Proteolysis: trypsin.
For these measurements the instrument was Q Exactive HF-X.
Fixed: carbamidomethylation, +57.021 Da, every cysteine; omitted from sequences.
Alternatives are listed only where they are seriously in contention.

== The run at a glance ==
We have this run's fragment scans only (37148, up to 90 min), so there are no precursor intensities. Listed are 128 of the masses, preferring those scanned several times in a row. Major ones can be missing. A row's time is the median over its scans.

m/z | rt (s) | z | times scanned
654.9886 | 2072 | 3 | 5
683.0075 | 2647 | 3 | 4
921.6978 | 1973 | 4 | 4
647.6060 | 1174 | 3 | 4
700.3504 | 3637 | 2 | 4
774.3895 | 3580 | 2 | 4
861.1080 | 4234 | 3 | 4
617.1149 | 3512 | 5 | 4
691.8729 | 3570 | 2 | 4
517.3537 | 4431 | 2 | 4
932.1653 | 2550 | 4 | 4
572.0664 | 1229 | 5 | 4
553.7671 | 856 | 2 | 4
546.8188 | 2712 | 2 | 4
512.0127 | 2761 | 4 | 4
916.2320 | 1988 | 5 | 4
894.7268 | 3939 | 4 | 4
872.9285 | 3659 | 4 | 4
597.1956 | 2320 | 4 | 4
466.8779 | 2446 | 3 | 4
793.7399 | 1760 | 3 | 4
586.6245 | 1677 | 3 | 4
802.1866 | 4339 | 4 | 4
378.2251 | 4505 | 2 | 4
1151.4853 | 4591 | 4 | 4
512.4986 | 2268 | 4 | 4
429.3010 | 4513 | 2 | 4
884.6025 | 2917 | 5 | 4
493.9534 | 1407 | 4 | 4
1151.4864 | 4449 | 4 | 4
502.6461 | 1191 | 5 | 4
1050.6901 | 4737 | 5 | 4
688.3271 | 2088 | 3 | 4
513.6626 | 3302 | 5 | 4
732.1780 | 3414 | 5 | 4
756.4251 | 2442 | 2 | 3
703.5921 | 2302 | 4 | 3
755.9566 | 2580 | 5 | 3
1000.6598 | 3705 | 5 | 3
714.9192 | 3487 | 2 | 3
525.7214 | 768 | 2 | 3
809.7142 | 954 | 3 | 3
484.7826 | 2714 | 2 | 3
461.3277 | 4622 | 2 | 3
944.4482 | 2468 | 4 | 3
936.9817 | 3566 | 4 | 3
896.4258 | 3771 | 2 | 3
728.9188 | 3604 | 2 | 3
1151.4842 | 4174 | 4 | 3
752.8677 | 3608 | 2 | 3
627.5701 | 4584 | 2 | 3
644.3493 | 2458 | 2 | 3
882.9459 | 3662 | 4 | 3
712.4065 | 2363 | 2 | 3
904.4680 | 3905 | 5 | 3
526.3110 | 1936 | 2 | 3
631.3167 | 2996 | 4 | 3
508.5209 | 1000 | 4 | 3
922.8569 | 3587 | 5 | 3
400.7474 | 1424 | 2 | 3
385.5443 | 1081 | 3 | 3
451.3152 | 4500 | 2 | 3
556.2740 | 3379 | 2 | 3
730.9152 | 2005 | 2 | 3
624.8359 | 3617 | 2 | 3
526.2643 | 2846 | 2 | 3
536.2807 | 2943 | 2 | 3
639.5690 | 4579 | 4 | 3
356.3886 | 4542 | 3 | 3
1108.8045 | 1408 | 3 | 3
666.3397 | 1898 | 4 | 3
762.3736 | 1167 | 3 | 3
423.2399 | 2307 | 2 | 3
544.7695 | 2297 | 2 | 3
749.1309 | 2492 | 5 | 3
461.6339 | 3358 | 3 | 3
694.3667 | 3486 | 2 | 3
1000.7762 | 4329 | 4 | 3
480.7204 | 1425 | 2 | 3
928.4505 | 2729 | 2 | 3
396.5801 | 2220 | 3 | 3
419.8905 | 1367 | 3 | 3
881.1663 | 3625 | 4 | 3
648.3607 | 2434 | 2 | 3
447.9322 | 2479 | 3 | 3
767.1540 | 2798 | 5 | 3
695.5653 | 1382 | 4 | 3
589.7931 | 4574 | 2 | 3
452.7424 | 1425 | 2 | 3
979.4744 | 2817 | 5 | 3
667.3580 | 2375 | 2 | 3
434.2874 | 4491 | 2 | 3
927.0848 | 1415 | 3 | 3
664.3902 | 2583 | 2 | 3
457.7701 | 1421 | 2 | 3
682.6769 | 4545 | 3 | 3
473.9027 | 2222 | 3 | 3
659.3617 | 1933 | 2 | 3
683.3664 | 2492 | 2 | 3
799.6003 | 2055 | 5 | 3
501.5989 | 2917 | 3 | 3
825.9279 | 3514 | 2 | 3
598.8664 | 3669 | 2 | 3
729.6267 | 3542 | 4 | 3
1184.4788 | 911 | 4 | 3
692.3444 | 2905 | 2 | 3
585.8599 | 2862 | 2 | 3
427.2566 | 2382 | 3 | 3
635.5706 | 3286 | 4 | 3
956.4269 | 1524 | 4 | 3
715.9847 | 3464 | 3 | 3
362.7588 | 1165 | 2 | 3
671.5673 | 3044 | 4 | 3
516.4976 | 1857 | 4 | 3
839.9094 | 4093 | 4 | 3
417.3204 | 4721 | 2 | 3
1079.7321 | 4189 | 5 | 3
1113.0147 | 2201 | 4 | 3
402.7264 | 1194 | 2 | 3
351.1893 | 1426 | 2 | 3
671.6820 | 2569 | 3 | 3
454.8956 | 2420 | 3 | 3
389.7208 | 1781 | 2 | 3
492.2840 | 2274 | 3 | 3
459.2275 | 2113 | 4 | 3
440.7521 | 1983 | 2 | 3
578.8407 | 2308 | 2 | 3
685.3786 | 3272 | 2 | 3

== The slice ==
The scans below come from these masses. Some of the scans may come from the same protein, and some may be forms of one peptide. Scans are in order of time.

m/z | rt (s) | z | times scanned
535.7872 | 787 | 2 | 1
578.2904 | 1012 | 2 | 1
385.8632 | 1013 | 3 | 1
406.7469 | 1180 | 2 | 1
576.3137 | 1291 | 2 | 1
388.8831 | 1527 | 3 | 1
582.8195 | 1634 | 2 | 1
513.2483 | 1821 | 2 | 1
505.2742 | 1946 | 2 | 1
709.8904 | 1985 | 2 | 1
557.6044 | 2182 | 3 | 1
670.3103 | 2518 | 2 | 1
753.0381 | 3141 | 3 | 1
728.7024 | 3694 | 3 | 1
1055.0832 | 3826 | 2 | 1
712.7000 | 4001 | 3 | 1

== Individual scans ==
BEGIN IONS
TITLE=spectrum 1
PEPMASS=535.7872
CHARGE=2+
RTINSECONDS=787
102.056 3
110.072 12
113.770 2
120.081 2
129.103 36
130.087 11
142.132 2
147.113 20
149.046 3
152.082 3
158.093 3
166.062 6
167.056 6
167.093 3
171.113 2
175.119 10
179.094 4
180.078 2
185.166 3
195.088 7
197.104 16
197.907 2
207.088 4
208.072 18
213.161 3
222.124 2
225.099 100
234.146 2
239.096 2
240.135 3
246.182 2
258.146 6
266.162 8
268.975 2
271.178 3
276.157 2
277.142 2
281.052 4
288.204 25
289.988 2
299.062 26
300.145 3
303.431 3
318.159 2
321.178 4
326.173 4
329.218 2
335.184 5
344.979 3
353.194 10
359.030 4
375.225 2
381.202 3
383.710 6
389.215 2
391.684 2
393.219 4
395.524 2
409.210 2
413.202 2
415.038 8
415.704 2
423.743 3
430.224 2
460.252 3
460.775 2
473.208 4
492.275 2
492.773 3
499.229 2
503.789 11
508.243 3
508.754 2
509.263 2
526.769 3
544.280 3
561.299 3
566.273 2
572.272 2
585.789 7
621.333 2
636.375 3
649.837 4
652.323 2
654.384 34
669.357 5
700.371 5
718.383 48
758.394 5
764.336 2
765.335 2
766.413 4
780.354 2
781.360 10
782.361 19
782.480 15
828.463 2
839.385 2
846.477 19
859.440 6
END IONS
Proposed peptide: SHKPLDM[Oxidation]VK - almost certain
Peak identities: 110.072: imm. H, 129.103: y1-H2O, 130.087: y1-NH3, 147.113: y1, 197.104: a2, 207.088: b2-H2O, 225.099: b2, 246.182: y2, 326.173: internal-PLD, 329.218: y3-CH4SO, 335.184: b3-H2O, 353.194: b3, 393.219: y3, 413.202: b7(2+), 423.743: y7(2+), 473.208: internal-PLDM[Oxidation], 492.275: y8(2+), 503.789: precursor-CH4SO(2+), 508.243: y4, 621.333: y5, 654.384: y6-CH4SO, 700.371: y6-H2O, 718.383: y6, 782.480: y7-CH4SO, 828.463: y7-H2O, 846.477: y7

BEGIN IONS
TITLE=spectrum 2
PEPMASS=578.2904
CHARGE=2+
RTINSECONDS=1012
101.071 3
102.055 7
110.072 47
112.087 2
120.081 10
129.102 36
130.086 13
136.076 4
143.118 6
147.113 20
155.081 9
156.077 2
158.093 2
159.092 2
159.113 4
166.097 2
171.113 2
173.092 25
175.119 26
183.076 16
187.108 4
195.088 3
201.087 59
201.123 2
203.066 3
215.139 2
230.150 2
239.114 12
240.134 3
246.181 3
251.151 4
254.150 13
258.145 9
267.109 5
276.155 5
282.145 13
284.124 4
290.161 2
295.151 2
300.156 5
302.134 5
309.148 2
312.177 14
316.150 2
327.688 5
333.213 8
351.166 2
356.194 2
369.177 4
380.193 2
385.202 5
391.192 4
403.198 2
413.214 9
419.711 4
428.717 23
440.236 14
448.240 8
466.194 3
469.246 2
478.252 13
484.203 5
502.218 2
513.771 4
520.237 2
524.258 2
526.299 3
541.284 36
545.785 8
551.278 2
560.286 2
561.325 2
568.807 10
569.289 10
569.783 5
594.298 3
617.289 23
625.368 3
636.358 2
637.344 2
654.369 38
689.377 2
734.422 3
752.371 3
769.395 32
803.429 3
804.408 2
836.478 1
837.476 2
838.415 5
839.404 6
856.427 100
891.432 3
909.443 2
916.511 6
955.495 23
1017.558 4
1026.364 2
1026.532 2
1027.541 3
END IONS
Proposed peptide: EAVSDLTQHR - almost certain
Peak identities: 101.071: imm. Q, 102.055: a1, 110.072: imm. H, 112.087: imm. R-NH3, 143.118: internal-AV-CO, 158.093: y1-NH3, 159.113: internal-VS-CO, 171.113: internal-AV, 173.092: a2, 175.119: y1, 183.076: b2-H2O, 187.108: internal-VS, 201.087: b2, 203.066: internal-SD, 215.139: internal-LT, 240.134: internal-AVS-H2O, 258.145: internal-AVS, 282.145: b3-H2O, 284.124: internal-VSD-H2O, 295.151: y2-NH3, 300.156: b3, 302.134: internal-VSD, 312.177: y2, 316.150: internal-SDL, 327.688: y5(2+), 369.177: b4-H2O, 385.202: y6(2+), 419.711: y7-H2O(2+), 428.717: y7(2+), 440.236: y3, 469.246: y8-H2O(2+), 478.252: y8(2+), 484.203: b5-H2O, 502.218: b5, 513.771: y9(2+), 524.258: y4-NH3, 541.284: y4, 569.289: precursor-H2O(2+), 569.783: precursor-NH3(2+), 636.358: y5-H2O, 637.344: y5-NH3, 654.369: y5, 752.371: y6-NH3, 769.395: y6, 838.415: y7-H2O, 839.404: y7-NH3, 856.427: y7, 955.495: y8, 1026.532: y9
Probably co-isolated: HTLNQIDSVK, charge 2, m/z 577.81; its peaks: 147.113: y1, 239.114: b2, 246.181: y2, 333.213: y3, 448.240: y4, 561.325: y5, 594.298: b5, 803.429: y7, 909.443: b8, 916.511: y8, 1017.558: y9

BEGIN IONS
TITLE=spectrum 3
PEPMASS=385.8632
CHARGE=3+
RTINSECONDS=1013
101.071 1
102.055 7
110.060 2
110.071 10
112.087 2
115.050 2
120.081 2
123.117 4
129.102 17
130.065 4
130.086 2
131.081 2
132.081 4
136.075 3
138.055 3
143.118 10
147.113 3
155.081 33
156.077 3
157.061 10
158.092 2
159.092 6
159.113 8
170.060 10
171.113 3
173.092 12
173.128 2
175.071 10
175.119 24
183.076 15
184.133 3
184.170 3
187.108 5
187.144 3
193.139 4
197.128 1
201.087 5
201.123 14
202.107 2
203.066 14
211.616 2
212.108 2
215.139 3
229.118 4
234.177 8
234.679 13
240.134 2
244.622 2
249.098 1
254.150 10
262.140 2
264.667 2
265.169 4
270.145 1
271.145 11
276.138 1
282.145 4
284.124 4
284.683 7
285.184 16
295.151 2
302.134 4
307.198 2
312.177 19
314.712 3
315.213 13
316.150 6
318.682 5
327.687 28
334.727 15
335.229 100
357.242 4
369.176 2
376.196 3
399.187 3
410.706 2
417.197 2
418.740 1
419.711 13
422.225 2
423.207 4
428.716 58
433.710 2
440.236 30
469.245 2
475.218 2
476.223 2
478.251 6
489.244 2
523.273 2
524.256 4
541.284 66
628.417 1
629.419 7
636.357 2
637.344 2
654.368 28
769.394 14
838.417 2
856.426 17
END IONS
Same neutral mass as scan 2, in a different charge state and at about the same time. Shared peaks include that scan's y3, y4, y5, y5(2+), y6, y7, y7(2+) and y8(2+).
Proposed peptide: EAVSDLTQHR - almost certain
Peak identities: 101.071: imm. Q, 102.055: a1, 110.071: imm. H, 112.087: imm. R-NH3, 143.118: internal-AV-CO, 158.092: y1-NH3, 159.113: internal-VS-CO, 171.113: internal-AV, 173.092: a2, 175.071: internal-SD-CO, 175.119: y1, 183.076: b2-H2O, 187.108: internal-VS, 187.144: internal-LT-CO, 197.128: internal-LT-H2O, 201.087: b2, 201.123: internal-DL-CO, 203.066: internal-SD, 212.108: y3-NH3(2+), 215.139: internal-LT, 229.118: internal-DL, 262.140: y4-H2O(2+), 271.145: y4(2+), 282.145: b3-H2O, 284.124: internal-VSD-H2O, 295.151: y2-NH3, 302.134: internal-VSD, 312.177: y2, 316.150: internal-SDL, 318.682: y5-H2O(2+), 327.687: y5(2+), 369.176: b4-H2O, 376.196: y6-H2O(2+), 417.197: internal-SDLT, 419.711: y7-H2O(2+), 422.225: y3-H2O, 423.207: y3-NH3, 428.716: y7(2+), 440.236: y3, 469.245: y8-H2O(2+), 478.251: y8(2+), 523.273: y4-H2O, 524.256: y4-NH3, 541.284: y4, 636.357: y5-H2O, 637.344: y5-NH3, 654.368: y5, 769.394: y6, 838.417: y7-H2O, 856.426: y7

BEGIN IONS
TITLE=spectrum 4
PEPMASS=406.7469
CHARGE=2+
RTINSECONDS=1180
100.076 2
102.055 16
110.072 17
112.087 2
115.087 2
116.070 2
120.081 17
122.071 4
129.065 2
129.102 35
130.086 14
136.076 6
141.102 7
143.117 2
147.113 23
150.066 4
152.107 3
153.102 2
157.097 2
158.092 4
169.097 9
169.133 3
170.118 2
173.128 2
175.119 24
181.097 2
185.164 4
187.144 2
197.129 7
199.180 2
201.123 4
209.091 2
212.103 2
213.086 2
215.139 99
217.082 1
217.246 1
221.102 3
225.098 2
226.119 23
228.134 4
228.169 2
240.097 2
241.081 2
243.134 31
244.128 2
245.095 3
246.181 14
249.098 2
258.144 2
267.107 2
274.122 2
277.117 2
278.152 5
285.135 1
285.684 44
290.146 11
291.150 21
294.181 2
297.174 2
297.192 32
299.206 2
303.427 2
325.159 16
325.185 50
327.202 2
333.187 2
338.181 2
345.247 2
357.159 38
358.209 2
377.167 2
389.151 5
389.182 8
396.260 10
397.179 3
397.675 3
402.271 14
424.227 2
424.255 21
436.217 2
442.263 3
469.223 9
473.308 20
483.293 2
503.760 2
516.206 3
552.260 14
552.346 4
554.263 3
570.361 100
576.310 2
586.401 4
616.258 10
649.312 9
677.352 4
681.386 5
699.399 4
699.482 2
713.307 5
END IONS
Proposed peptide: LEPAGVVK - almost certain
Peak identities: 102.055: imm. E, 129.102: y1-H2O, 130.086: y1-NH3, 147.113: y1, 215.139: a2, 226.119: internal-PAG, 228.134: internal-AGV, 228.169: y2-H2O, 243.134: b2, 246.181: y2, 285.684: y6(2+), 325.185: internal-PAGV, 327.202: internal-AGVV, 345.247: y3, 402.271: y4, 424.255: internal-PAGVV, 473.308: y5, 570.361: y6, 681.386: y7-H2O, 699.399: y7

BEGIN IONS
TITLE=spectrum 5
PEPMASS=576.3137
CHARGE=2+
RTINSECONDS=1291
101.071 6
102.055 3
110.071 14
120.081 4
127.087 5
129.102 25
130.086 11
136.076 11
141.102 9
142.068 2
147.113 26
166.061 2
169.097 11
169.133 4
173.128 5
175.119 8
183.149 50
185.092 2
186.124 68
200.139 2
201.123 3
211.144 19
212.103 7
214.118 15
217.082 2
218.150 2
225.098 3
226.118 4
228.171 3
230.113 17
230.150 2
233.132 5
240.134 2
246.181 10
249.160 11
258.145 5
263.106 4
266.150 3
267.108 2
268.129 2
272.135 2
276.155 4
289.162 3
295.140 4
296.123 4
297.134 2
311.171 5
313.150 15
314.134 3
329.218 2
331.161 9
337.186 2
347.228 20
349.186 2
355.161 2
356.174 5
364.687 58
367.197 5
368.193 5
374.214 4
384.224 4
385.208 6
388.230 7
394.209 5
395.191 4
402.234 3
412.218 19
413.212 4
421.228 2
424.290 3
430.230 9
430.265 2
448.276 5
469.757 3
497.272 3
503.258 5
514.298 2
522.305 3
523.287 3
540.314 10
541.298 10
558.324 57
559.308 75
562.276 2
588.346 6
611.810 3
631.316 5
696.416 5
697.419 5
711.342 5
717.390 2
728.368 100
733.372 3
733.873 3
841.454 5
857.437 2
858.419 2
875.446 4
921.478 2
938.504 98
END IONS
Proposed peptide: NVPIPQEQAR - almost certain
Peak identities: 101.071: imm. Q, 102.055: imm. E, 175.119: y1, 186.124: a2, 214.118: b2, 311.171: b3, 355.161: internal-PQE, 356.174: y6-NH3(2+), 364.687: y6(2+), 374.214: y3, 421.228: y7(2+), 469.757: y8(2+), 503.258: y4, 631.316: y5, 711.342: y6-NH3, 728.368: y6, 841.454: y7, 921.478: y8-NH3, 938.504: y8

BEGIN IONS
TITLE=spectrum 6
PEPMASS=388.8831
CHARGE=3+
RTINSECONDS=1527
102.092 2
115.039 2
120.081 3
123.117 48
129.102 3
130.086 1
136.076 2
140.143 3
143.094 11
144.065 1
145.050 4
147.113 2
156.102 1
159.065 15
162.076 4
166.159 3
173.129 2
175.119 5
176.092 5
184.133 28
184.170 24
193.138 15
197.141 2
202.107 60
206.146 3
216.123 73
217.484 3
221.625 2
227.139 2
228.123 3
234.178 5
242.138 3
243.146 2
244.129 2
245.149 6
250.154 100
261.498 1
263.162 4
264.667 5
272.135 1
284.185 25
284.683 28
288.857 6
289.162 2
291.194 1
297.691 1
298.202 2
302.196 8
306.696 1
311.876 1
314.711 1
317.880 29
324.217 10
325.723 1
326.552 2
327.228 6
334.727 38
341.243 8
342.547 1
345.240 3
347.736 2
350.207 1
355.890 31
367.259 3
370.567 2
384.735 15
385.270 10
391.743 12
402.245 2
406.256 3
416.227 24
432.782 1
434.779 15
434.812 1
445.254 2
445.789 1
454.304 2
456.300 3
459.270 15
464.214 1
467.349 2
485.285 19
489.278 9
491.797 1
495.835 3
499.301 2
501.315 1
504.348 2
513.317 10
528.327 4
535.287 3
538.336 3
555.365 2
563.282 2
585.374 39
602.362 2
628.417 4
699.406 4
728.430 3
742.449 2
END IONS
Proposed peptide: KDGYVLSLNR - highly likely
Peak identities: 136.076: imm. Y, 175.119: y1, 244.129: b2, 272.135: y2-NH3, 289.162: y2, 402.245: y3, 464.214: b4, 489.278: y4, 535.287: a5, 563.282: b5, 602.362: y5

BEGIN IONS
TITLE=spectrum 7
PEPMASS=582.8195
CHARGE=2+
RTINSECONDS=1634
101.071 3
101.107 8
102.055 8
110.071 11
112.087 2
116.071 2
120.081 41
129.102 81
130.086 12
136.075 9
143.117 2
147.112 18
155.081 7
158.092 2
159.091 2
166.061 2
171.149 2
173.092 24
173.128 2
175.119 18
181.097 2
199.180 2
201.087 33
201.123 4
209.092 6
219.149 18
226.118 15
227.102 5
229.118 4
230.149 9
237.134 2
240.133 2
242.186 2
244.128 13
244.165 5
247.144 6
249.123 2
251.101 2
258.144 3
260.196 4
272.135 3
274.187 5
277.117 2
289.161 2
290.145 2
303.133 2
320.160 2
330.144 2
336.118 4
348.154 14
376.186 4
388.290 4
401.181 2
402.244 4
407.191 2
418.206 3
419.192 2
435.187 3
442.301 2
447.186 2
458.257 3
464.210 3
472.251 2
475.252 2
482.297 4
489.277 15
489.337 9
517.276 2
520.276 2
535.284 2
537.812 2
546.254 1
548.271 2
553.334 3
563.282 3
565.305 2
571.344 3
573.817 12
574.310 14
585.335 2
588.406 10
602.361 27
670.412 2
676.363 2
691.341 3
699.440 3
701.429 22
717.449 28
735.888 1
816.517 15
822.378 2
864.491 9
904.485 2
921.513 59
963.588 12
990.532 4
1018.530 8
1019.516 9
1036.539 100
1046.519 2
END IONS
The same neutral mass as scan 6, at another charge, but 2 min later. The peaks in common include that scan's b2, b4, b5, y1, y2, y3, y4 and y5.
Proposed peptide: KDGYVLSLNR - almost certain
Peak identities: 101.107: a1, 112.087: imm. R-NH3, 136.075: imm. Y, 158.092: y1-NH3, 173.128: internal-LS-CO, 175.119: y1, 201.123: internal-LS, 226.118: b2-H2O, 227.102: b2-NH3, 244.128: b2, 272.135: y2-NH3, 289.161: y2, 320.160: internal-GYV, 336.118: internal-DGY, 402.244: y3, 435.187: internal-DGYV, 447.186: b4-NH3, 464.210: b4, 472.251: y4-NH3, 489.277: y4, 535.284: a5, 546.254: b5-NH3, 563.282: b5, 573.817: precursor-H2O(2+), 574.310: precursor-NH3(2+), 585.335: y5-NH3, 602.361: y5, 676.363: b6, 701.429: y6, 864.491: y7, 904.485: y8-NH3, 921.513: y8, 990.532: b9, 1018.530: y9-H2O, 1019.516: y9-NH3, 1036.539: y9

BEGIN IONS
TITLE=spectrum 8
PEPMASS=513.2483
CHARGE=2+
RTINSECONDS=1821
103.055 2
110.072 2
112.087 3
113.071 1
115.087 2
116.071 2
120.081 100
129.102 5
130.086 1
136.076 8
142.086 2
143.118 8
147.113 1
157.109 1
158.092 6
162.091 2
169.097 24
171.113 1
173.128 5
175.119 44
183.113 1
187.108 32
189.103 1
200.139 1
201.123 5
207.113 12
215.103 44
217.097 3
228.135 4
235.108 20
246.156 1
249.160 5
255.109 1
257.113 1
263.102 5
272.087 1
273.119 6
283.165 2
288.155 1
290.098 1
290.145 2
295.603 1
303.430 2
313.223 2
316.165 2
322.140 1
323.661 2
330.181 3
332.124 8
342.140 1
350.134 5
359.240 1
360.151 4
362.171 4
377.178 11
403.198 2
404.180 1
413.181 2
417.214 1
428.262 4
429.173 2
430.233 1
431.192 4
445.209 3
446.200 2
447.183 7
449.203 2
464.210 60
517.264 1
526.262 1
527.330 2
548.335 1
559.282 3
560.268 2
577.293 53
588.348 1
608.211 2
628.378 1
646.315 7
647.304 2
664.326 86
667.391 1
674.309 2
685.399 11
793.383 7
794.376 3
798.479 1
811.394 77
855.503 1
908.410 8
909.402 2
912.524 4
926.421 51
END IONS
Proposed peptide: VDFSLSSDR - almost certain
Peak identities: 112.087: imm. R-NH3, 120.081: imm. F, 157.109: y1-H2O, 158.092: y1-NH3, 173.128: internal-SL-CO, 175.119: y1, 183.113: internal-SL-H2O, 187.108: a2, 201.123: internal-SL, 207.113: internal-FS-CO, 215.103: b2, 217.097: internal-FS-H2O, 235.108: internal-FS, 263.102: internal-DF, 272.087: internal-SSD-H2O, 273.119: y2-NH3, 288.155: internal-SLS, 290.098: internal-SSD, 290.145: y2, 323.661: y6-H2O(2+), 332.124: internal-DFS-H2O, 350.134: internal-DFS, 360.151: y3-NH3, 362.171: b3, 377.178: y3, 431.192: b4-H2O, 446.200: y4-H2O, 447.183: y4-NH3, 449.203: b4, 464.210: y4, 559.282: y5-H2O, 560.268: y5-NH3, 577.293: y5, 646.315: y6-H2O, 647.304: y6-NH3, 664.326: y6, 793.383: y7-H2O, 811.394: y7, 908.410: y8-H2O, 909.402: y8-NH3, 926.421: y8

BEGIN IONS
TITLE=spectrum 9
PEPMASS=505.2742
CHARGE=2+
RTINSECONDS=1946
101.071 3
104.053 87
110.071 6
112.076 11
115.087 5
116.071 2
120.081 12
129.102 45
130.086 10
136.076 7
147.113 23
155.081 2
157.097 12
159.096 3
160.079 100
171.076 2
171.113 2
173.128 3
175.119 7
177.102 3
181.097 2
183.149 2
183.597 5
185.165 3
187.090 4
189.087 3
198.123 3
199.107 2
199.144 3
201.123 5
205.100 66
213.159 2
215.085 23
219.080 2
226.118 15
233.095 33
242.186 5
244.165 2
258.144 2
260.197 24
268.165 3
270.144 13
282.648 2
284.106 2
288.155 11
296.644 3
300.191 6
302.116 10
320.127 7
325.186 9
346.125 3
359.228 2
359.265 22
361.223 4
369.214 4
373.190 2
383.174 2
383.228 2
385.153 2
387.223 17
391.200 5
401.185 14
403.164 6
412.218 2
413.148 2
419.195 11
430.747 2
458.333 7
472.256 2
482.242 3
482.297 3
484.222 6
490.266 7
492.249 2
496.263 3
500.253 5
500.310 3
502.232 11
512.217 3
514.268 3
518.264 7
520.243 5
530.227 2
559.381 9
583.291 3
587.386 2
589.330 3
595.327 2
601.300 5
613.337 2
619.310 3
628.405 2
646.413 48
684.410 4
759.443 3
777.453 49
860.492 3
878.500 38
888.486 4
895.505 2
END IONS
Proposed peptide: MTMSTVVLK - almost certain
Peak identities: 104.053: imm. M, 129.102: y1-H2O, 130.086: y1-NH3, 147.113: y1, 171.076: internal-ST-H2O, 173.128: internal-TV-CO, 185.165: internal-VL-CO, 189.087: internal-ST, 199.144: internal-VV, 201.123: internal-TV, 205.100: a2, 213.159: internal-VL, 215.085: b2-H2O, 219.080: internal-MS, 233.095: b2, 242.186: y2-H2O, 260.197: y2, 270.144: internal-STV-H2O, 288.155: internal-STV, 300.191: internal-TVV, 302.116: internal-TMS-H2O, 320.127: internal-TMS, 346.125: b3-H2O, 359.265: y3, 387.223: internal-STVV, 419.195: internal-MSTV, 430.747: y8-H2O(2+), 458.333: y4, 559.381: y5, 628.405: y6-H2O, 646.413: y6, 759.443: y7-H2O, 777.453: y7, 860.492: y8-H2O, 878.500: y8

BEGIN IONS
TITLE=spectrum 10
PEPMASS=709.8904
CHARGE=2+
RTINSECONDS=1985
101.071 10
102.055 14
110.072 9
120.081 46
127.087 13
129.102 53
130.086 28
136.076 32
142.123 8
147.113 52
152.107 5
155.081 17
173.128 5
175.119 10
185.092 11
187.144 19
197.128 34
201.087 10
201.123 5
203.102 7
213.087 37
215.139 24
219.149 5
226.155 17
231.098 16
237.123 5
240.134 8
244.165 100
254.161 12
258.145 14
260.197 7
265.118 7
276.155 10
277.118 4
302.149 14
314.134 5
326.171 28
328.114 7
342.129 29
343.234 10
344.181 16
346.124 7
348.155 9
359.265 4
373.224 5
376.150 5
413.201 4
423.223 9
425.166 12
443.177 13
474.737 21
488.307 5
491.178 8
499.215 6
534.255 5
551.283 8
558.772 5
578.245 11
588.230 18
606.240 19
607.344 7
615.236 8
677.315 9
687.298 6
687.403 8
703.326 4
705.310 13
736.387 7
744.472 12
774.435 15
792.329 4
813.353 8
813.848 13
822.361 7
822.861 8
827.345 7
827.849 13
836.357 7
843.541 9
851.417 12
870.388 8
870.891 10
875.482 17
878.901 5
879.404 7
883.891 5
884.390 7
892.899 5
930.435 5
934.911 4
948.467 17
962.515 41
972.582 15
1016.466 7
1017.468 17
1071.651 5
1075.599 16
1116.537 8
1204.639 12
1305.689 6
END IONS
Proposed peptide: ITELSTSAQEVIK - almost certain
Peak identities: 101.071: imm. Q, 102.055: imm. E, 129.102: y1-H2O, 130.086: y1-NH3, 147.113: y1, 187.144: a2, 197.128: b2-H2O, 215.139: b2, 260.197: y2, 326.171: b3-H2O, 344.181: b3, 359.265: y3, 488.307: y4, 687.403: y6, 774.435: y7, 875.482: y8, 962.515: y9, 1075.599: y10, 1204.639: y11, 1305.689: y12

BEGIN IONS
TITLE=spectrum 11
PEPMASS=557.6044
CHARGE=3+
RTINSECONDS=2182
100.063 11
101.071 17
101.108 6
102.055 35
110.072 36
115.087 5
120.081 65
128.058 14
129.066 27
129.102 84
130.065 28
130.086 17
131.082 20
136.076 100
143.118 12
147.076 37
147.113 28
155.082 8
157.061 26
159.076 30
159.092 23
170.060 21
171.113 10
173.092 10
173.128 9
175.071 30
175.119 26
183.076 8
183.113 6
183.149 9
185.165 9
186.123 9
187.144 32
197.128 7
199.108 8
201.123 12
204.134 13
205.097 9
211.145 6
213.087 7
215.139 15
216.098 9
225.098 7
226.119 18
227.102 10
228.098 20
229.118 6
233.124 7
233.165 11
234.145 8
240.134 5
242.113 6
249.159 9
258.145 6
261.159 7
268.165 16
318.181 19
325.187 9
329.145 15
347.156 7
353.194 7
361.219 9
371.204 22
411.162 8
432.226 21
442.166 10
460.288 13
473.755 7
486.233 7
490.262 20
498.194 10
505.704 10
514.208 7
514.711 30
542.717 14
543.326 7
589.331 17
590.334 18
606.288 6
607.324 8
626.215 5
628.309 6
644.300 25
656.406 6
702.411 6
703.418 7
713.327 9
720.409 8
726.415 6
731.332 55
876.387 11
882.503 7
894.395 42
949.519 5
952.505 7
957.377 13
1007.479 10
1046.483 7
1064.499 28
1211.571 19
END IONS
Proposed peptide: SSATIFGLYSSADHSK - almost certain
Peak identities: 101.108: imm. K, 110.072: imm. H, 120.081: imm. F, 129.102: y1-H2O, 130.086: y1-NH3, 136.076: imm. Y, 147.076: a2, 147.113: y1, 157.061: b2-H2O, 175.071: b2, 228.098: b3-H2O, 234.145: y2, 318.181: internal-IFG, 329.145: b4-H2O, 347.156: b4, 353.194: y3-H2O, 371.204: y3, 411.162: internal-SADH, 486.233: y4, 606.288: y11(2+), 644.300: y6, 713.327: y7-H2O, 731.332: y7, 876.387: y8-H2O, 894.395: y8, 1007.479: y9, 1046.483: y10-H2O, 1064.499: y10, 1211.571: y11
Probably co-isolated: KAPQLTSPELM[Oxidation]ALTR, charge 3, m/z 557.97; its peaks: 175.119: y1, 460.288: y4, 607.324: y5, 720.409: y6, 726.415: b7, 952.505: b9

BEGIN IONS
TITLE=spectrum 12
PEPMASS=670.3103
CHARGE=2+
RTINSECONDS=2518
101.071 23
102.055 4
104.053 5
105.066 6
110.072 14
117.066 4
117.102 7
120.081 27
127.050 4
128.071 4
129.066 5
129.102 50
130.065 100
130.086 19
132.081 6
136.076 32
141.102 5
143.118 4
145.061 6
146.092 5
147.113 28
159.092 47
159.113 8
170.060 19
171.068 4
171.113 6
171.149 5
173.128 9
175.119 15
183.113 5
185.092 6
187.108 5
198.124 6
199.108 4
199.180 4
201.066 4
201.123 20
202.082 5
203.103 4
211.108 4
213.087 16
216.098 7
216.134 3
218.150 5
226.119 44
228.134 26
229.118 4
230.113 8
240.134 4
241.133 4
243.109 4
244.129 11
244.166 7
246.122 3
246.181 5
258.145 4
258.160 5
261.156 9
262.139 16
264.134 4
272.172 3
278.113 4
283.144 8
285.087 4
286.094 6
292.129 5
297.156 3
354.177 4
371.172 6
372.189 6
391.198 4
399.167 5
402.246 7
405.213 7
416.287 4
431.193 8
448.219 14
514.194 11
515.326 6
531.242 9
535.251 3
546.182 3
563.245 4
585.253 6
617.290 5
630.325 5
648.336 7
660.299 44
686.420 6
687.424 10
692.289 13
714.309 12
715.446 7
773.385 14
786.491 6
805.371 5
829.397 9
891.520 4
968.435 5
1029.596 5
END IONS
Proposed peptide: no confident match

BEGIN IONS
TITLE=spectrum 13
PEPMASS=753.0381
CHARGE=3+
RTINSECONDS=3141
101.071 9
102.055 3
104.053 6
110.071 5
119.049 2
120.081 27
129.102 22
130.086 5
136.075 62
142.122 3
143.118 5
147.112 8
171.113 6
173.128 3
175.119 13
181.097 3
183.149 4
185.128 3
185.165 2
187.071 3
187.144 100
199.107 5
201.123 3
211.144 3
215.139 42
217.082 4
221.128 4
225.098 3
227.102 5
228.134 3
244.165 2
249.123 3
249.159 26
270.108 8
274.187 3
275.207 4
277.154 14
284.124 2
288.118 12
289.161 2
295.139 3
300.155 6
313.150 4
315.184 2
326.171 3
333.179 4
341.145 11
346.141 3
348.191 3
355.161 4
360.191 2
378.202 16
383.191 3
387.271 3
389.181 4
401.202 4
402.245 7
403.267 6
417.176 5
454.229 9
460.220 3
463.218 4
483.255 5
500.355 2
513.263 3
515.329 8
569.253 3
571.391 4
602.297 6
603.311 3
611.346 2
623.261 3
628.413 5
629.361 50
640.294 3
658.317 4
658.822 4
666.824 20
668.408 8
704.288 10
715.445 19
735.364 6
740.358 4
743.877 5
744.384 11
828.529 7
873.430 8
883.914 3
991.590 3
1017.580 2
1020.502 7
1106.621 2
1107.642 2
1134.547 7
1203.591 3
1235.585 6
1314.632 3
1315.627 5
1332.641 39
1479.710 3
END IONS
Proposed peptide: TLYLADTFPTNFEDPEGAKK - almost certain
Peak identities: 102.055: imm. E, 120.081: imm. F, 129.102: y1-H2O, 130.086: y1-NH3, 136.075: imm. Y, 147.112: y1, 171.113: internal-PT-CO, 181.097: internal-PT-H2O, 185.128: internal-LA, 187.071: internal-AD, 187.144: a2, 199.107: internal-PT, 215.139: b2, 217.082: internal-DT, 221.128: internal-TF-CO, 227.102: internal-PE, 249.123: internal-TF, 249.159: internal-LY-CO, 270.108: internal-ADT-H2O, 275.207: y2, 277.154: internal-LY, 284.124: internal-PEG, 288.118: internal-ADT, 295.139: internal-PTN-H2O, 300.155: internal-LAD, 313.150: internal-PTN, 315.184: y6(2+), 348.191: internal-YLA, 355.161: internal-PEGA, 360.191: b3-H2O, 378.202: b3, 401.202: internal-LADT, 403.267: y4, 460.220: internal-FPTN, 463.218: internal-YLAD, 483.255: internal-PEGAK, 611.346: y6-H2O, 629.361: y6, 658.317: y12-NH3(2+), 658.822: y12-NH3(2+) iso1, 666.824: y12(2+), 704.288: internal-PTNFED, 740.358: y13(2+), 744.384: y7, 873.430: y8, 883.914: y16(2+), 1020.502: y9, 1134.547: y10, 1235.585: y11, 1314.632: y12-H2O, 1315.627: y12-H2O iso1, 1332.641: y12, 1479.710: y13

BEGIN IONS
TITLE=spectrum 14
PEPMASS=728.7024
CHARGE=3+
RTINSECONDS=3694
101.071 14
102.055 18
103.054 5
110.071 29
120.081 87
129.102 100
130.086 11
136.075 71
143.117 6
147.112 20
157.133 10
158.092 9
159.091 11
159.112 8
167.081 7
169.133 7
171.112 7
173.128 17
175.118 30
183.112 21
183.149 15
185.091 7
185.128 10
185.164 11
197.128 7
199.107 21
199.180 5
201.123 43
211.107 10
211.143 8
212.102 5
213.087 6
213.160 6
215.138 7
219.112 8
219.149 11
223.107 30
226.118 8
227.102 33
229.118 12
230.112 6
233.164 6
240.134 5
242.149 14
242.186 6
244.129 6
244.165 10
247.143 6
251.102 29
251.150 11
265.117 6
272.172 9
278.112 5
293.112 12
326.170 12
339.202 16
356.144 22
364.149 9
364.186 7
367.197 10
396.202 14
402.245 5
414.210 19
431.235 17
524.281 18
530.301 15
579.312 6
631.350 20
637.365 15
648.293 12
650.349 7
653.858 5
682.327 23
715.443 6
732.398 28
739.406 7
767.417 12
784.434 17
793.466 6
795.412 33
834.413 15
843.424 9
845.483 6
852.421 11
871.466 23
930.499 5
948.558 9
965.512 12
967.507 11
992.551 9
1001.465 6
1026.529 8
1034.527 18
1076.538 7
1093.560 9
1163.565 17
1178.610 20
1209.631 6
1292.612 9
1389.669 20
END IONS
Proposed peptide: HLYPNGLPEEYSFLTTFR - highly likely
Peak identities: 102.055: imm. E, 110.071: imm. H, 120.081: imm. F, 136.075: imm. Y, 158.092: y1-NH3, 175.118: y1, 251.150: b2, 356.144: internal-PEE, 396.202: b3-H2O, 414.210: b3, 524.281: y4, 637.365: y5, 682.327: b6, 767.417: a7, 784.434: y6, 795.412: b7, 871.466: y7, 1034.527: y8, 1163.565: y9, 1292.612: y10, 1389.669: y11

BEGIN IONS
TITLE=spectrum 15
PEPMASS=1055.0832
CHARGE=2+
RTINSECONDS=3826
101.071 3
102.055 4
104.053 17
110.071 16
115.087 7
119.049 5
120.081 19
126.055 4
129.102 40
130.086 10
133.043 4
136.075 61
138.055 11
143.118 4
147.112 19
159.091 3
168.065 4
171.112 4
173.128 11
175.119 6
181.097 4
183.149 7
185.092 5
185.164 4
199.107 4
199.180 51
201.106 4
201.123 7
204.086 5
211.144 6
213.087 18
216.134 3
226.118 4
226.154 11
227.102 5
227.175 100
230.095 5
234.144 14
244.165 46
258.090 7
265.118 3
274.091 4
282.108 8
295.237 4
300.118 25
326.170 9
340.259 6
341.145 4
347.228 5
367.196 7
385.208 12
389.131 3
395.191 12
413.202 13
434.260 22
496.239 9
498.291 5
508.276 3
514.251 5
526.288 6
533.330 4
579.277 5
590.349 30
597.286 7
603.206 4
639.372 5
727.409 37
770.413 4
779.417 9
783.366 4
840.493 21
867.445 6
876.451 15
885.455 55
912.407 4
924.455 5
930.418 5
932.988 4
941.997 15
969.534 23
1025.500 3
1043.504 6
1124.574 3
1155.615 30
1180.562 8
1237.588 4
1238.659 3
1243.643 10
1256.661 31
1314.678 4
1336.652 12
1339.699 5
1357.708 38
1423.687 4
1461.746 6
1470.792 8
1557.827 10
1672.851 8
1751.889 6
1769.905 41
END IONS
Proposed peptide: LLLPDSLTTWEIHGVSLSK - almost certain
Peak identities: 102.055: imm. E, 110.071: imm. H, 129.102: y1-H2O, 130.086: y1-NH3, 147.112: y1, 159.091: imm. W, 173.128: internal-SL-CO, 183.149: internal-LP-CO, 185.092: internal-PD-CO, 199.180: a2, 201.123: internal-SL, 211.144: internal-LP, 213.087: internal-PD, 216.134: y2-H2O, 227.175: b2, 234.144: y2, 282.108: internal-PDS-H2O, 300.118: internal-PDS, 326.170: internal-LPD, 340.259: b3, 347.228: y3, 413.202: internal-LPDS, 434.260: y4, 514.251: internal-PDSLT, 533.330: y5, 590.349: y6, 639.372: b6, 727.409: y7, 770.413: y14-H2O(2+), 779.417: y14(2+), 840.493: y8, 876.451: y16-H2O(2+), 885.455: y16(2+), 932.988: y17-H2O(2+), 941.997: y17(2+), 969.534: y9, 1155.615: y10, 1238.659: y11-H2O, 1256.661: y11, 1339.699: y12-H2O, 1357.708: y12, 1470.792: y13, 1557.827: y14, 1672.851: y15, 1751.889: y16-H2O, 1769.905: y16

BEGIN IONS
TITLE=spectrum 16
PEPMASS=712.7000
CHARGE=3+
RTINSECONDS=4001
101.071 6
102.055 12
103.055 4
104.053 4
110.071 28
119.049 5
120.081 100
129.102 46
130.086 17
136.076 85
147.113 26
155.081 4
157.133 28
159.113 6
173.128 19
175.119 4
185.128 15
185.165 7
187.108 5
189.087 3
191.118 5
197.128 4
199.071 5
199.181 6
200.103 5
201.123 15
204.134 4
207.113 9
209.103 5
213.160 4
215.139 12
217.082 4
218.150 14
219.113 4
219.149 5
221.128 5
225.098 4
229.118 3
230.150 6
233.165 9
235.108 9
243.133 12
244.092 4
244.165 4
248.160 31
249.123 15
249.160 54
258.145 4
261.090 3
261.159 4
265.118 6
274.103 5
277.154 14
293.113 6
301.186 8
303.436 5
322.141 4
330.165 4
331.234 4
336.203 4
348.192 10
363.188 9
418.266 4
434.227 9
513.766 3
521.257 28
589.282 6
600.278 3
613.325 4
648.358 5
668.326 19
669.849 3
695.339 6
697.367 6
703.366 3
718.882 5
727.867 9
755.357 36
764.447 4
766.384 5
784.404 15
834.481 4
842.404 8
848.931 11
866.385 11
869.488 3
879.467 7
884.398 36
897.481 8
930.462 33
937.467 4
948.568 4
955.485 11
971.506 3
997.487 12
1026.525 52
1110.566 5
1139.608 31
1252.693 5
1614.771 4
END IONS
Proposed peptide: ALFLDHSLELLESFSADTK - almost certain
Peak identities: 102.055: imm. E, 110.071: imm. H, 120.081: imm. F, 129.102: y1-H2O, 130.086: y1-NH3, 147.113: y1, 157.133: a2, 173.128: internal-SL-CO, 185.128: b2, 189.087: internal-ES-CO, 199.071: internal-ES-H2O, 201.123: internal-SL, 207.113: internal-SF-CO, 209.103: y4-NH3(2+), 215.139: internal-LE-CO, 217.082: internal-ES, 225.098: internal-HS, 229.118: internal-LD, 230.150: y2-H2O, 233.165: internal-LF-CO, 235.108: internal-SF, 243.133: internal-LE, 248.160: y2, 261.159: internal-LF, 274.103: internal-SAD, 322.141: internal-SFS, 330.165: internal-SLE, 363.188: y3, 434.227: y4, 513.766: b9(2+), 521.257: y5, 668.326: y6, 697.367: b6, 755.357: y7, 766.384: b7-H2O, 784.404: b7, 866.385: y8-H2O, 869.488: a8, 879.467: b8-H2O, 884.398: y8, 897.481: b8, 997.487: y9, 1026.525: b9, 1110.566: y10, 1139.608: b10, 1252.693: b11

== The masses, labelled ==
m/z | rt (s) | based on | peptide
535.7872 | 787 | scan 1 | SHKPLDM[Oxidation]VK
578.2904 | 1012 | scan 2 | EAVSDLTQHR
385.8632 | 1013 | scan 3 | EAVSDLTQHR
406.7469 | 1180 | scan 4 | LEPAGVVK
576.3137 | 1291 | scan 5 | NVPIPQEQAR
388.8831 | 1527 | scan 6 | KDGYVLSLNR
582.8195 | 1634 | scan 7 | KDGYVLSLNR
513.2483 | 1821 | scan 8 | VDFSLSSDR
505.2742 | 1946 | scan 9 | MTMSTVVLK
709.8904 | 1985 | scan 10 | ITELSTSAQEVIK
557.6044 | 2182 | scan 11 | SSATIFGLYSSADHSK
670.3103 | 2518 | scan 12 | unknown
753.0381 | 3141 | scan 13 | TLYLADTFPTNFEDPEGAKK
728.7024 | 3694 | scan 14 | HLYPNGLPEEYSFLTTFR
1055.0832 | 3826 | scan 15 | LLLPDSLTTWEIHGVSLSK
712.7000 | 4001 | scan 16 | ALFLDHSLELLESFSADTK